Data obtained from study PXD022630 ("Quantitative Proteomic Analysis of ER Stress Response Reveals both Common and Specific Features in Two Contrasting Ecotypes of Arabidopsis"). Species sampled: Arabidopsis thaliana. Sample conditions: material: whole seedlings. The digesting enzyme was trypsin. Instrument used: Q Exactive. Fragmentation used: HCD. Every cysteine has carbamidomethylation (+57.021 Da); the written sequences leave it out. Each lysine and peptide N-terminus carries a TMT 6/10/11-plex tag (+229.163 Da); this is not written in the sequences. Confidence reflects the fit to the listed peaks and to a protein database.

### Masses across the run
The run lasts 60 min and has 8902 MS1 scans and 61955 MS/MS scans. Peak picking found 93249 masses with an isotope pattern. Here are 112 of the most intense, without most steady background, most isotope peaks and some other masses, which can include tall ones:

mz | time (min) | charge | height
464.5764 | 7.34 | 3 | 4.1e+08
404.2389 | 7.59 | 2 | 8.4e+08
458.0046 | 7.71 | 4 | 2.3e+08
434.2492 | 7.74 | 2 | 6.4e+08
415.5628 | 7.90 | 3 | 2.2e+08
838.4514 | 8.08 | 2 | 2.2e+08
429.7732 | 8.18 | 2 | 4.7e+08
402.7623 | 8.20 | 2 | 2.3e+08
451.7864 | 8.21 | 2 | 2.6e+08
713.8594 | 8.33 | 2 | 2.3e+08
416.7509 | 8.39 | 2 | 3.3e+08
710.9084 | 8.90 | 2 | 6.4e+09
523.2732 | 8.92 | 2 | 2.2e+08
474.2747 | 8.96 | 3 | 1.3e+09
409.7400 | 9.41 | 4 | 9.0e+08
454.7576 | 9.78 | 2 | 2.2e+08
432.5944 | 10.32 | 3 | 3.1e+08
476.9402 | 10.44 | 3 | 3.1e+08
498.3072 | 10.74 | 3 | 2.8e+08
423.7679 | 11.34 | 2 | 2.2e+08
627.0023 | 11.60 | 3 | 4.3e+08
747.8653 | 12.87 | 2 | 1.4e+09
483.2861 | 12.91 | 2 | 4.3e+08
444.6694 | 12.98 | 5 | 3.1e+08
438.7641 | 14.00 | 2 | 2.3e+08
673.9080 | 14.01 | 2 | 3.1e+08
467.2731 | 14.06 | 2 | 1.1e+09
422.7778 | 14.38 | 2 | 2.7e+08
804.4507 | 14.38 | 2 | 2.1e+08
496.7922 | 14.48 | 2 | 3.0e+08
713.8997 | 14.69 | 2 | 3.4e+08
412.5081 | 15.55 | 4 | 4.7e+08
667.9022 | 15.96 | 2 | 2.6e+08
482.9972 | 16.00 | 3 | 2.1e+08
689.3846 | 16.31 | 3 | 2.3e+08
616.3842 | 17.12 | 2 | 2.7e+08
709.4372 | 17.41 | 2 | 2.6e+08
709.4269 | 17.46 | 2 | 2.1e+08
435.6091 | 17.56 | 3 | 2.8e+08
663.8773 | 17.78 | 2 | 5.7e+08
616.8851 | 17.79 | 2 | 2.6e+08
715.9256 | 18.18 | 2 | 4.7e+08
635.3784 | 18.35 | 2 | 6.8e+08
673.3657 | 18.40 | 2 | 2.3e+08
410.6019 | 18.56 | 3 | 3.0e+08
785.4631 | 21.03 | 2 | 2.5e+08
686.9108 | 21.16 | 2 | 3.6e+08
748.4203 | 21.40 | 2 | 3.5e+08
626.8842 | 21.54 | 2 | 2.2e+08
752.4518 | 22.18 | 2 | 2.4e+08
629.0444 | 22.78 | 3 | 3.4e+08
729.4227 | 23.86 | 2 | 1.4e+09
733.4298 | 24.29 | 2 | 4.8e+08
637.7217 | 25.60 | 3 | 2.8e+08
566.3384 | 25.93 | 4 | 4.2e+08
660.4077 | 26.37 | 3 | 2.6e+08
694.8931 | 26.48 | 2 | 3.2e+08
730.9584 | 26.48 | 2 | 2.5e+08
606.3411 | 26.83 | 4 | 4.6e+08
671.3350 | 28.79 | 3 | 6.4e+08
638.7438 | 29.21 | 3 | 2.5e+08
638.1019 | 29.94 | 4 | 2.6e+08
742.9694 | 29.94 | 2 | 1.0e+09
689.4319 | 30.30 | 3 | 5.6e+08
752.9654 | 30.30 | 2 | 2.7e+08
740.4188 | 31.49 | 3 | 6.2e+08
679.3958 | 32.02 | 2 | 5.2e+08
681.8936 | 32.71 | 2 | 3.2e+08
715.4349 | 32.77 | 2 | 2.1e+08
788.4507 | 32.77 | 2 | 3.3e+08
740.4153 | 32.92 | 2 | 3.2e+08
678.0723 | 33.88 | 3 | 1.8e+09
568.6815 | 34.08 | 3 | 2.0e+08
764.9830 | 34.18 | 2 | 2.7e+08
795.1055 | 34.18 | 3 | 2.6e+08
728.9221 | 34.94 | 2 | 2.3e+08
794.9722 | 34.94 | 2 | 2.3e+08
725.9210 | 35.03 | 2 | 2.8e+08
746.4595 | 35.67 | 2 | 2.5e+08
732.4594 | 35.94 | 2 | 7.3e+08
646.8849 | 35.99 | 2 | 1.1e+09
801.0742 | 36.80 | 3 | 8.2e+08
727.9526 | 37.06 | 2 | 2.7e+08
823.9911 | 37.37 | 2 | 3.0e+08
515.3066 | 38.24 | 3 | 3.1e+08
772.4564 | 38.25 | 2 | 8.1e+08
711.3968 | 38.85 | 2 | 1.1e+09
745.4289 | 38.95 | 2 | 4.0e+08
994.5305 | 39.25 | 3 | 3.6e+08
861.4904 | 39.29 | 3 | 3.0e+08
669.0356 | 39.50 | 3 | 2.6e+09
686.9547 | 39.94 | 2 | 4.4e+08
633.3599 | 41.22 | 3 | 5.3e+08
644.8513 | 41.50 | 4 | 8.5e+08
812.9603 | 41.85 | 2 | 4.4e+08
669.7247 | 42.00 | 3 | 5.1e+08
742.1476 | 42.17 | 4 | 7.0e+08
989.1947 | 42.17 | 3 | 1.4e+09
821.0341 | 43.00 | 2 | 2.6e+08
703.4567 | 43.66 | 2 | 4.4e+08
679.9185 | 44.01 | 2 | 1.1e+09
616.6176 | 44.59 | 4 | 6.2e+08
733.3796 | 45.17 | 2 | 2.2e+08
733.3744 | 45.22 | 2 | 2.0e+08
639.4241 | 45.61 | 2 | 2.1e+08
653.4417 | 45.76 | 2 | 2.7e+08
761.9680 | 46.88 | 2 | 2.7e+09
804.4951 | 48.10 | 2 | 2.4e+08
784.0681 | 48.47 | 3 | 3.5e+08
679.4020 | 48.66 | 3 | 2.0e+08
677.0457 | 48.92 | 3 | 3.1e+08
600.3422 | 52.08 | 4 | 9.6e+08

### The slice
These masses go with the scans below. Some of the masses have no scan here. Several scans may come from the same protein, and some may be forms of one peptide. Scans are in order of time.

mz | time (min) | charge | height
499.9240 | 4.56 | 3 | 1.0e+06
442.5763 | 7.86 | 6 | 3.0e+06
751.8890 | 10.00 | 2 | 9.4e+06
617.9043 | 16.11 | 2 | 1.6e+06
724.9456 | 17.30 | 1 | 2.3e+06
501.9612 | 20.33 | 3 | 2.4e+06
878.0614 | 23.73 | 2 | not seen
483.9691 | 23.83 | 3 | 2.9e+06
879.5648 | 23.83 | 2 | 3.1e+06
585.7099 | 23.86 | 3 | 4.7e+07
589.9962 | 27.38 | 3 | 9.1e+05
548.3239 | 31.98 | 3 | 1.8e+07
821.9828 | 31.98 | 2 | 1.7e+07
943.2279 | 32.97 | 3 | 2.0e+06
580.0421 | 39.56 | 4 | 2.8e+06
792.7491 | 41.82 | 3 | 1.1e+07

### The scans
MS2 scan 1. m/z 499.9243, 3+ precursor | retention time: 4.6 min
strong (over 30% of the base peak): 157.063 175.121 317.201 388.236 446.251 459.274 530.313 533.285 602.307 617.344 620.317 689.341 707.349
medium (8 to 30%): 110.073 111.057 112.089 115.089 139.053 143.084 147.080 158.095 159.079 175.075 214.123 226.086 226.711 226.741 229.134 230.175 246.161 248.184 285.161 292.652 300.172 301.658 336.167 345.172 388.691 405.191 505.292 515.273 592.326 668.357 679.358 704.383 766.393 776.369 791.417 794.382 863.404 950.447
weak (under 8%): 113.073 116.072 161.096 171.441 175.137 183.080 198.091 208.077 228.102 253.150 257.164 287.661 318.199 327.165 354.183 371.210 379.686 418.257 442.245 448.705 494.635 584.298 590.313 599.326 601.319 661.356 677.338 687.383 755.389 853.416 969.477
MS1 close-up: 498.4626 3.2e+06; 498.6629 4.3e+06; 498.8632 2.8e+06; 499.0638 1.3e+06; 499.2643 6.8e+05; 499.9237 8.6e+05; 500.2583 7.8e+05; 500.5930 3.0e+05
Identified fragments: imm(R-17) at 112.089, int AA-28 at 115.089, int AA at 143.084, int SS-28 at 147.080, int SS-18 at 157.063, y1-17 at 158.095, int SA at 159.079, int SS at 175.075, y1 at 175.121, int AAA at 214.123, y2-17 at 229.134, cleaved tag at 230.175, y2 at 246.161, int AAAA at 285.161, y3-17 at 300.172, y4-17 at 371.210, y4 at 388.236, a2 at 418.257, y5-17 at 442.245, b2 at 446.251, y5 at 459.274, a3 at 505.292, b3-18 at 515.273, y6 at 530.313, b3 at 533.285, a4 at 592.326, b4-18 at 602.307, y7 at 617.344, b4 at 620.317, a5 at 679.358, b5-18 at 689.341, y8 at 704.383, b5 at 707.349, a6 at 766.393, b6-18 at 776.369, y9 at 791.417, b6 at 794.382, b7-18 at 863.404, b8-18 at 950.447
Sequence: SESSSSSSAAAAAR (prob. 99%)
Source protein: Protein high chlorophyll fluorescent 107 (HCF107, Q8RWG2)

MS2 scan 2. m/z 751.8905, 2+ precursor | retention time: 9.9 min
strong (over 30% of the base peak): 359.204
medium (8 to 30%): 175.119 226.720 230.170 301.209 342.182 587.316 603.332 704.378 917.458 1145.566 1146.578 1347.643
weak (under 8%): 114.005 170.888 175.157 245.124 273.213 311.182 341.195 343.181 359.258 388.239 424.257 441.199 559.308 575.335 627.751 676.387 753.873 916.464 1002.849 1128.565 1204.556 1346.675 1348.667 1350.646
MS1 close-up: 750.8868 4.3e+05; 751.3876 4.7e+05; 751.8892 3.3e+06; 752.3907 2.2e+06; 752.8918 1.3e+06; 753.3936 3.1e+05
Identified fragments: y1 at 175.119, cleaved tag at 230.170, y2-17 at 245.124, a1 at 273.213, b1 at 301.209, y3-18 at 341.195, y3-17 at 342.182, y3-17 M+1 at 343.181, y3 at 359.204, b2 at 388.239, int PDLD at 441.199, a4 at 575.335, y5 at 587.316, b4 at 603.332, a5 at 676.387, b5 at 704.378, b7 at 916.464
Sequence: ASNTTPDLDPSR (prob. 85%)
Source protein: Ubiquitin carboxyl-terminal hydrolase 14 (UBP14, Q8L6Y1)

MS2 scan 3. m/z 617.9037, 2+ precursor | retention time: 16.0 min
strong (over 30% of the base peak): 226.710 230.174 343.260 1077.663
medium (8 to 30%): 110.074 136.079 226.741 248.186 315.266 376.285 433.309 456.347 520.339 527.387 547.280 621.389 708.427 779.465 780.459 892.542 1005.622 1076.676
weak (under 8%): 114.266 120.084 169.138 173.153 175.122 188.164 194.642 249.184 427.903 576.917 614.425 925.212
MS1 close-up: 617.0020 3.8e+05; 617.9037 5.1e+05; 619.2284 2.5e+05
Identified fragments: cleaved tag at 230.174, a1 at 315.266, b1 at 343.260, y1 at 376.285, y2 at 433.309, b2 at 456.347, y3 at 520.339, b3 at 527.387, b4 at 614.425, y4 at 621.389, y5 at 708.427, y6 at 779.465, y6 M+1 at 780.459, y7 at 892.542
Sequence: LIASTSGK (prob. 99%)
Source protein: Photosystem I P700 chlorophyll a apoprotein A2 (psaB, P56767)

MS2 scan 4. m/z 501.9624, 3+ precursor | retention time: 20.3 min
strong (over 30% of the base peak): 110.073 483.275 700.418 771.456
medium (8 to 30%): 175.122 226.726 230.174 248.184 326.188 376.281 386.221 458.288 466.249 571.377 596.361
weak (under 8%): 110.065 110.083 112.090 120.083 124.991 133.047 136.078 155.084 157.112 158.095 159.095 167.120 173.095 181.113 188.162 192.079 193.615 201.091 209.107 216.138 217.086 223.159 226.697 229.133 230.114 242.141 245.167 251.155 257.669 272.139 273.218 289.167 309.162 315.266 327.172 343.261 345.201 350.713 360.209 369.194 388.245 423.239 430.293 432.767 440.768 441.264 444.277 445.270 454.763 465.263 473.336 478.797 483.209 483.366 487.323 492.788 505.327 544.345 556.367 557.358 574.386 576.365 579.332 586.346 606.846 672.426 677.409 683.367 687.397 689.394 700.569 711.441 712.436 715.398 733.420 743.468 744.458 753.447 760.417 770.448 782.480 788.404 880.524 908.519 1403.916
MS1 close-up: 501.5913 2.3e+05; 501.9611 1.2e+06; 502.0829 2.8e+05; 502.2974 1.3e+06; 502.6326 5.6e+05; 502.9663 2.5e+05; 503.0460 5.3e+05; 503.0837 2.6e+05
Identified fragments: imm(H) at 110.073, imm(R-17) at 112.090, int PG at 155.084, y1-18 at 157.112, y1-17 at 158.095, int EA-28 at 173.095, y1 at 175.122, int AH-28 at 181.113, y4^2 at 193.615, int EA at 201.091, int AH at 209.107, int HI-28 at 223.159, cleaved tag at 230.174, y5^2 at 242.141, int HI at 251.155, y3-17 at 272.139, y3 at 289.167, int PPGG at 309.162, b1 at 345.201, y4-17 at 369.194, y4 at 386.221, a2 at 430.293, int HIPP at 445.270, b6^2 at 454.763, b2 at 458.288, y5-17 at 466.249, y5 at 483.275, b3 at 571.377, y6-17 at 579.332, y6 at 596.361, a4 at 672.426, b4 at 700.418, y7 at 733.420, a5 at 743.468, b5-18 at 753.447, b5 at 771.456, a6 at 880.524, b6 at 908.519
Sequence: DLLEAHIPPGGR (prob. 99%)
Source protein: Photosystem I P700 chlorophyll a apoprotein A2 (psaB, P56767)

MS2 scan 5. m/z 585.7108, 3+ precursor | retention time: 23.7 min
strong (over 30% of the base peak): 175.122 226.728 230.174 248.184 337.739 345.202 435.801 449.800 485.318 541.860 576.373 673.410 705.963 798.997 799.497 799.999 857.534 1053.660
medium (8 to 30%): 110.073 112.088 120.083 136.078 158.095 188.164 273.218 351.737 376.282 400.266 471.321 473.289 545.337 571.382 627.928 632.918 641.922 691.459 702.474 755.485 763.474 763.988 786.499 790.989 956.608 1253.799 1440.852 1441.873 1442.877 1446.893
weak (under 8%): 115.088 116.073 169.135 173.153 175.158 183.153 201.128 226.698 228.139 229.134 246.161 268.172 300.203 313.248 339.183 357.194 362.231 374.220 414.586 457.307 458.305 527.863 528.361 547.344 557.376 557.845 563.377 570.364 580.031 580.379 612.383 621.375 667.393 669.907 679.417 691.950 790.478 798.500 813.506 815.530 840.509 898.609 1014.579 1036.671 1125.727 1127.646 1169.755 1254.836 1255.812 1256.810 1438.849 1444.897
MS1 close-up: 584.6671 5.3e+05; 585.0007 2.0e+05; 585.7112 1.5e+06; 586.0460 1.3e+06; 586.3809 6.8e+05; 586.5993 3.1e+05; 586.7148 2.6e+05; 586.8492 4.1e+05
Identified fragments: imm(R-17) at 112.088, y1-17 at 158.095, y1 at 175.122, int LS at 201.128, int VQ at 228.139, y2-17 at 229.134, cleaved tag at 230.174, y2 at 246.161, int PVA at 268.172, b1 at 345.202, b2^2 at 351.737, y3-17 at 357.194, y3 at 374.220, b3^2 at 400.266, b4^2 at 449.800, y4 at 473.289, b5^2 at 485.318, b6^2 at 541.860, b7-18^2 at 576.373, parent-17^3 at 580.031, b8-18^2 at 632.918, b8^2 at 641.922, y6 at 673.410, b9^2 at 691.459, b9^2 M+1 at 691.950, b2 at 702.474, y11^2 at 705.963, b10^2 at 755.485, y7 at 786.499, y8-17 at 840.509, y8 at 857.534, b4 at 898.609, y9 at 956.608, y10 at 1053.660, b7 at 1169.755
Sequence: DKPVALSIVQAR (prob. 99%)
Source protein: Photosystem I P700 chlorophyll a apoprotein A2 (psaB, P56767)

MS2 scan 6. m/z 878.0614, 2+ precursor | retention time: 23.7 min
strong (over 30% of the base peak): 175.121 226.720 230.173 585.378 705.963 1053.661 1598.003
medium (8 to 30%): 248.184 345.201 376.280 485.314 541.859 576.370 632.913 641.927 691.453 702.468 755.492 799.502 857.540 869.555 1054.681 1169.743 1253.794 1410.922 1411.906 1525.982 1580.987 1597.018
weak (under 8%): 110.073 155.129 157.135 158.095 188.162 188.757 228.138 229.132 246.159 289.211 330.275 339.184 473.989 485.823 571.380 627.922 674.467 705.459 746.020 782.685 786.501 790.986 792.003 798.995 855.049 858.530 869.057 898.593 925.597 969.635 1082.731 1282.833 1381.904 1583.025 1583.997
The same neutral mass as scan 5, in a different charge state and at about the same time. Recurring here: scan 5's b9^2, b10^2, y1, y2, y7, y8, y10 and y11^2.
Identified fragments: y1-17 at 158.095, y1 at 175.121, int VQ at 228.138, y2-17 at 229.132, cleaved tag at 230.173, y2 at 246.159, b1 at 345.201, b6^2 at 541.859, b7-18^2 at 576.370, b7^2 at 585.378, b8-18^2 at 632.913, b8^2 at 641.927, a2 at 674.467, b9^2 at 691.453, b2 at 702.468, y11^2 at 705.963, b10^2 at 755.492, y7 at 786.501, b11^2 at 790.986, b3 at 799.502, y8 at 857.540, y8 M+1 at 858.530, parent-18^2 at 869.057, parent-17^2 at 869.555, b4 at 898.593, b5 at 969.635, y10 at 1053.661, y10 M+1 at 1054.681, b6 at 1082.731, b7 at 1169.743, b8 at 1282.833, b9 at 1381.904, y11 at 1410.922, y11 M+1 at 1411.906, b11 at 1580.987
Sequence: DKPVALSIVQAR (prob. 99%)
Source protein: Photosystem I P700 chlorophyll a apoprotein A2 (psaB, P56767)

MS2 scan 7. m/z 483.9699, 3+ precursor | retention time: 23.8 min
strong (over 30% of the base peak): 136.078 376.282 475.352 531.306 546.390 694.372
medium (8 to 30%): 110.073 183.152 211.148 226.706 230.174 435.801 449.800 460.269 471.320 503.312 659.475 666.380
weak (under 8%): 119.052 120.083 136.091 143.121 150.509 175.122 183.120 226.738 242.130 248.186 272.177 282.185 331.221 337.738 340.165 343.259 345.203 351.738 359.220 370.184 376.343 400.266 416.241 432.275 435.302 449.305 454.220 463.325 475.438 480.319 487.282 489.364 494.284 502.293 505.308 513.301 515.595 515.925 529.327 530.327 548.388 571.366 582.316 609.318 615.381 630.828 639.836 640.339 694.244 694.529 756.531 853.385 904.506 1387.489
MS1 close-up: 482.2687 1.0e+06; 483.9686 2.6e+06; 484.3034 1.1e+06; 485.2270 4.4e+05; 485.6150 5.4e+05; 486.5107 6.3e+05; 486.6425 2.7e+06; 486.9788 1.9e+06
Identified fragments: imm(Y) at 136.078, int PL-28 at 183.152, int PL at 211.148, cleaved tag at 230.174, int PLA at 282.185, a1 at 331.221, b1 at 359.220, y1 at 376.282, a2 at 432.275, b2 at 460.269, y2 at 475.352, a3 at 503.312, b3-18 at 513.301, b3 at 531.306, y3 at 546.390, y4 at 659.475, a4 at 666.380, b4 at 694.372, y5 at 756.531, b6 at 904.506
Sequence: ETAYPLAVK (prob. 99%)
Source protein: Ubiquitin carboxyl-terminal hydrolase 14 (UBP14, Q8L6Y1)

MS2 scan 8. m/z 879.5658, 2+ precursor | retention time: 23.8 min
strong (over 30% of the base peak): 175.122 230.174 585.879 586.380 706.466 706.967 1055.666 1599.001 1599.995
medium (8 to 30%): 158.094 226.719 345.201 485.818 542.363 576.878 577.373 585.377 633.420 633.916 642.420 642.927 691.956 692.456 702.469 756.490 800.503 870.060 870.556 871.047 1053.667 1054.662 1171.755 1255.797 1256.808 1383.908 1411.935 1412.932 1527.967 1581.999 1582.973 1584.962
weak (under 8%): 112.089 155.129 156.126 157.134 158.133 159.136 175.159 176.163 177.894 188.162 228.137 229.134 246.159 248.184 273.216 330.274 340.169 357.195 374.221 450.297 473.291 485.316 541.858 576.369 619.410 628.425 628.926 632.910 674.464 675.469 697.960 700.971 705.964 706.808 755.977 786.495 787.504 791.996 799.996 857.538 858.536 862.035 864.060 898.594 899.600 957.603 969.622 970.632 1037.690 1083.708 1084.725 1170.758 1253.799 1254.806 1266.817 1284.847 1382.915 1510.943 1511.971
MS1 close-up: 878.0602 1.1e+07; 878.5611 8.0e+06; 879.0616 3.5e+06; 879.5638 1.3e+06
Identified fragments: imm(R-17) at 112.089, y1-17 at 158.094, y1 at 175.122, y2-17 at 229.134, cleaved tag at 230.174, y2 at 246.159, b1 at 345.201, y3-17 at 357.195, y3 at 374.221, y4 at 473.291, b6^2 at 541.858, b6^2 M+1 at 542.363, b7-18^2 at 576.369, b7-17^2 at 576.878, b7-17^2 M+1 at 577.373, b7^2 at 585.377, b7^2 M+1 at 585.879, y5 at 586.380, b8-18^2 at 632.910, b8-17^2 at 633.420, b8-17^2 M+1 at 633.916, a2 at 674.464, a2 M+1 at 675.469, b2 at 702.469, y11^2 at 705.964, y11^2 M+1 at 706.466, y11^2 M+2 at 706.967, y7 at 786.495, y7 M+1 at 787.504, y8 at 857.538, y8 M+1 at 858.536, b4 at 898.594, b4 M+1 at 899.600, b5 at 969.622, b5 M+1 at 970.632, y10 at 1053.667, y10 M+1 at 1054.662, y10 M+2 at 1055.666
Sequence: DKPVALSIVQAR picked at isotope +3 (prob. 99%)
Source protein: Photosystem I P700 chlorophyll a apoprotein A2 (psaB, P56767)

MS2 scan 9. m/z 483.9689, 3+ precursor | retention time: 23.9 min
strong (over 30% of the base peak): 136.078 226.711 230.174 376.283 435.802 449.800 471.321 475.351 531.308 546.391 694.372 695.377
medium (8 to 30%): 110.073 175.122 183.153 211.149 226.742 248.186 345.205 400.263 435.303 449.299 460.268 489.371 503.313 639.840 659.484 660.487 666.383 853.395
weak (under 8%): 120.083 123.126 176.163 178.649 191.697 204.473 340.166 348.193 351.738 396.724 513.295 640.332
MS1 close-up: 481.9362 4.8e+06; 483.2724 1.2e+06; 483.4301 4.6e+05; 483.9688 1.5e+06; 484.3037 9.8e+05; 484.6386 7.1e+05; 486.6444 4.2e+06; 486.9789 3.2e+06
The same precursor as scan 7 and at about the same time. The peaks in common include scan 7's b2, b3, b4, y1, y2, y3 and y4.
Identified fragments: imm(Y) at 136.078, int PL-28 at 183.153, int PL at 211.149, cleaved tag at 230.174, y1 at 376.283, b2 at 460.268, y2 at 475.351, a3 at 503.313, b3-18 at 513.295, b3 at 531.308, y3 at 546.391, y4 at 659.484, a4 at 666.383, b4 at 694.372
Sequence: ETAYPLAVK (prob. 99%)
Source protein: Ubiquitin carboxyl-terminal hydrolase 14 (UBP14, Q8L6Y1)

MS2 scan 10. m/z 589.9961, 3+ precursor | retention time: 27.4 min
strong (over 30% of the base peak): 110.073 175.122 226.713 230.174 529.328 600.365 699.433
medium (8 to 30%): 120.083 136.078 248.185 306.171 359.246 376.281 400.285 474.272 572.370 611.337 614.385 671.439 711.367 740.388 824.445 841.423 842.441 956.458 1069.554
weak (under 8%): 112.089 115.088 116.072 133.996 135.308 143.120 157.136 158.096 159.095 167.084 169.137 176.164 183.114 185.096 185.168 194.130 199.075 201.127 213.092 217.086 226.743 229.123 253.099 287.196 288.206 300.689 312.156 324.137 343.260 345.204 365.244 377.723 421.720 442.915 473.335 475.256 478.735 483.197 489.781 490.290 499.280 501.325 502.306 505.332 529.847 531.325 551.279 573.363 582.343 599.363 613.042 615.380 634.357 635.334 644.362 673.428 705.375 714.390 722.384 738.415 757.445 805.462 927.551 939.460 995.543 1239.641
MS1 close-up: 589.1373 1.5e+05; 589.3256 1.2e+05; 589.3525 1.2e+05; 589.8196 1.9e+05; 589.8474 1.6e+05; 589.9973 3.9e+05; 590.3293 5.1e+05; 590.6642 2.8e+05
Identified fragments: imm(H) at 110.073, imm(R-17) at 112.089, y1-17 at 158.096, y1 at 175.122, int DT-18 at 199.075, int LD-28 at 201.127, int DT at 217.086, int LD at 229.123, cleaved tag at 230.174, int HD at 253.099, b1 at 287.196, y2 at 288.206, y5^2 at 306.171, int HDA at 324.137, y3 at 359.246, b2 at 400.285, y4 at 474.272, y8^2 at 478.735, int DTEH at 483.197, a3 at 501.325, b3 at 529.328, a4 at 572.370, b4 at 600.365, y5 at 611.337, a5 at 671.439, b5 at 699.433, b11^2 at 705.375, y6 at 740.388, y7 at 841.423, b7 at 927.551, y8 at 956.458, y9 at 1069.554, y11 at 1239.641
Sequence: GLEAVLDTEHDAIR (prob. 99%)
Source protein: Long-chain-alcohol oxidase FAO3 (FAO3, Q9LW56)

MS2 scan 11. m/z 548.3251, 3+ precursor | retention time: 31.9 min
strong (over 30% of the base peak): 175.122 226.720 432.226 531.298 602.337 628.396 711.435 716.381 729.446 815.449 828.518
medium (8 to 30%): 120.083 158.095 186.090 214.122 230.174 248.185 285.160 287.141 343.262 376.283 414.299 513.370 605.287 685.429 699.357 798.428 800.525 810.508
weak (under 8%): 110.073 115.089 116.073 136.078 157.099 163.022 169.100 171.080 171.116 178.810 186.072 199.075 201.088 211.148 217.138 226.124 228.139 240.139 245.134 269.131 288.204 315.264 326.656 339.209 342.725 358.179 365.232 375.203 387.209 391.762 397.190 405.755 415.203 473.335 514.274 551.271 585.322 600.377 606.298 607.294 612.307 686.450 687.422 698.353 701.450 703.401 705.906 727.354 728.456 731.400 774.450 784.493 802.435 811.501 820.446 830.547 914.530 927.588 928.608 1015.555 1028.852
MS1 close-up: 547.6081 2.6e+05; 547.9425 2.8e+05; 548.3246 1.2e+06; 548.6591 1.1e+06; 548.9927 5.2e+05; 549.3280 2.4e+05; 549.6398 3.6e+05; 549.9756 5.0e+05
Identified fragments: int VG at 157.099, y1-17 at 158.095, int AV at 171.116, y1 at 175.122, int NA at 186.090, int AE at 201.088, int VN at 214.122, int AVG at 228.139, cleaved tag at 230.174, int VNA at 285.160, y2-17 at 287.141, a1 at 315.264, b1 at 343.262, y3-17 at 358.179, y3 at 375.203, b2 at 414.299, y4-17 at 415.203, y4 at 432.226, b3 at 513.370, y5-17 at 514.274, y5 at 531.298, y6 at 602.337, b4 at 628.396, y7-17 at 699.357, a5 at 701.450, b5-18 at 711.435, y7 at 716.381, b5 at 729.446, y8-17 at 798.428, a6 at 800.525, b6-18 at 810.508, b6-18 M+1 at 811.501, y8 at 815.449, b6 at 828.518, y9 at 914.530, b7 at 927.588
Sequence: IAVDTVVNAVGAER (prob. 99%)
Source protein: Ubiquitin carboxyl-terminal hydrolase 14 (UBP14, Q8L6Y1)

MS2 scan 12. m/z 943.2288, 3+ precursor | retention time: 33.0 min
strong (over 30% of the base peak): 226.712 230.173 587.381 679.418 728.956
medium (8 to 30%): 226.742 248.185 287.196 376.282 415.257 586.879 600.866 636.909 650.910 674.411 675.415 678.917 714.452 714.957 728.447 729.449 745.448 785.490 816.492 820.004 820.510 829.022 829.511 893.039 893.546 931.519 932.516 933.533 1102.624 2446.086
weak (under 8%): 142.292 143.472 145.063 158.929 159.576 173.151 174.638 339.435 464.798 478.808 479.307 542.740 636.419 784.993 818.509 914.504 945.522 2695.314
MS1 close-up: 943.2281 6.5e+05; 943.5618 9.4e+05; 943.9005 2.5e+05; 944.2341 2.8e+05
Identified fragments: no assignments
Sequence: no peptide assigned

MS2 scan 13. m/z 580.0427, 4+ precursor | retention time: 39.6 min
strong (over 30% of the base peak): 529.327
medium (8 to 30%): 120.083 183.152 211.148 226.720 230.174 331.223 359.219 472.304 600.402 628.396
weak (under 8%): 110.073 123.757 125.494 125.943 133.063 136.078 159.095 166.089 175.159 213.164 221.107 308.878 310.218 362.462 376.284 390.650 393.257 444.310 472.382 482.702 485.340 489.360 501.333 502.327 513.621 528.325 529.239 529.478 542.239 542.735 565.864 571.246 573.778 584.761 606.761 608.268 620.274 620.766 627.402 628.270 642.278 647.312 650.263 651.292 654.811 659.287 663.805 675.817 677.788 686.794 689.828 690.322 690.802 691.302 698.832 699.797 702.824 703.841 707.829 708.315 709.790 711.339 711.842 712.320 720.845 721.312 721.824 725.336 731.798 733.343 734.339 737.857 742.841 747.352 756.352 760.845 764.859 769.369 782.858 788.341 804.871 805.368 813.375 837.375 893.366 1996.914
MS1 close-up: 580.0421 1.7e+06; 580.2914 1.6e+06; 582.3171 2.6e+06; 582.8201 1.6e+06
Identified fragments: no assignments
Sequence: no reliable match

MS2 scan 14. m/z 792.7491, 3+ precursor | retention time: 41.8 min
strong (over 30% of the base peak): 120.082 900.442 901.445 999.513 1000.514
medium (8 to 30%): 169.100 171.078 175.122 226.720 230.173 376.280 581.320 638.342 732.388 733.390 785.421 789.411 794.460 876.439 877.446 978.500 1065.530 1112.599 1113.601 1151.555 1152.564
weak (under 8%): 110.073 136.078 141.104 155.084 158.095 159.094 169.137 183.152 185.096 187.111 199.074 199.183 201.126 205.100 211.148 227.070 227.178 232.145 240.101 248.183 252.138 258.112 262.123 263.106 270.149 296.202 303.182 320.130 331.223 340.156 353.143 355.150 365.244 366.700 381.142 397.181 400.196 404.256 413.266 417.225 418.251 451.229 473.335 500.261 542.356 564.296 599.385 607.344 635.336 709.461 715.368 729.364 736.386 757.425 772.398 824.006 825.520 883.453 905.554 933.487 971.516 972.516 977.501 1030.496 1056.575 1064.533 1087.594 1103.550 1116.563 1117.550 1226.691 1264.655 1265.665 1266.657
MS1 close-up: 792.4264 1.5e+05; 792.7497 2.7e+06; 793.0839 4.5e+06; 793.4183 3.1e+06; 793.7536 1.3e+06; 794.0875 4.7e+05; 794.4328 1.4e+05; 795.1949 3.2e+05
Identified fragments: imm(F) at 120.082, imm(Y) at 136.078, y1-17 at 158.095, y1 at 175.122, cleaved tag at 230.173, y2 at 232.145, y3 at 303.182, int GFD at 320.130, b1 at 331.223, y7^2 at 366.700, y4-17 at 400.196, y4 at 417.225, b2 at 418.251, y5 at 564.296, b3 at 581.320, y6 at 635.336, b4 at 638.342, y7-17 at 715.368, y7 at 732.388, a5 at 757.425, y8-17 at 772.398, b5 at 785.421, y8 at 789.411, y9 at 876.439, b6 at 900.442, b6 M+1 at 901.445, a7 at 971.516, y10 at 977.501, b7 at 999.513, b7 M+1 at 1000.514, y11 at 1064.533, b8 at 1112.599, y12 at 1151.555, y13 at 1264.655
Sequence: TSYGFDVLLSSTSGPAFNAGR (prob. 99%)
Source protein: Photosystem I P700 chlorophyll a apoprotein A2 (psaB, P56767)

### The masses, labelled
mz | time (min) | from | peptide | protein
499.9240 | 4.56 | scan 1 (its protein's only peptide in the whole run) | SESSSSSSAAAAAR | HCF107 (rests on one peptide)
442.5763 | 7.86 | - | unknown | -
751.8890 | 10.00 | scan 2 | ASNTTPDLDPSR | UBP14
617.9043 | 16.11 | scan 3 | LIASTSGK | psaB
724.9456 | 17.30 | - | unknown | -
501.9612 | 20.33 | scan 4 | DLLEAHIPPGGR | psaB
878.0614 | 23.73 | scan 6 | DKPVALSIVQAR | psaB
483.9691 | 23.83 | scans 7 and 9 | ETAYPLAVK | UBP14
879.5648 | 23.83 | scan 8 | DKPVALSIVQAR picked at isotope +3 | psaB
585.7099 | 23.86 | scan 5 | DKPVALSIVQAR | psaB
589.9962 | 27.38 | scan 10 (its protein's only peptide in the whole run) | GLEAVLDTEHDAIR | FAO3 (rests on one peptide)
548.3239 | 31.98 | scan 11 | IAVDTVVNAVGAER | UBP14
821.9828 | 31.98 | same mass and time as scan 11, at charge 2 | IAVDTVVNAVGAER | UBP14
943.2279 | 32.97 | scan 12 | unknown | -
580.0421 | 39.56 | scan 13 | unknown | -
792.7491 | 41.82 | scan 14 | TSYGFDVLLSSTSGPAFNAGR | psaB

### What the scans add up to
- Scans 2, 7, 9 and 11: 3 peptides of Ubiquitin carboxyl-terminal hydrolase 14 (UBP14, Q8L6Y1). These scans cover residues 130-143, 220-228 and 430-441 of its 797 residues.
- Scans 3, 4, 5, 6, 8 and 14: 4 peptides of Photosystem I P700 chlorophyll a apoprotein A2 (psaB, P56767). These scans cover residues 303-314, 470-490, 695-706 and 725-732 of its 734 residues.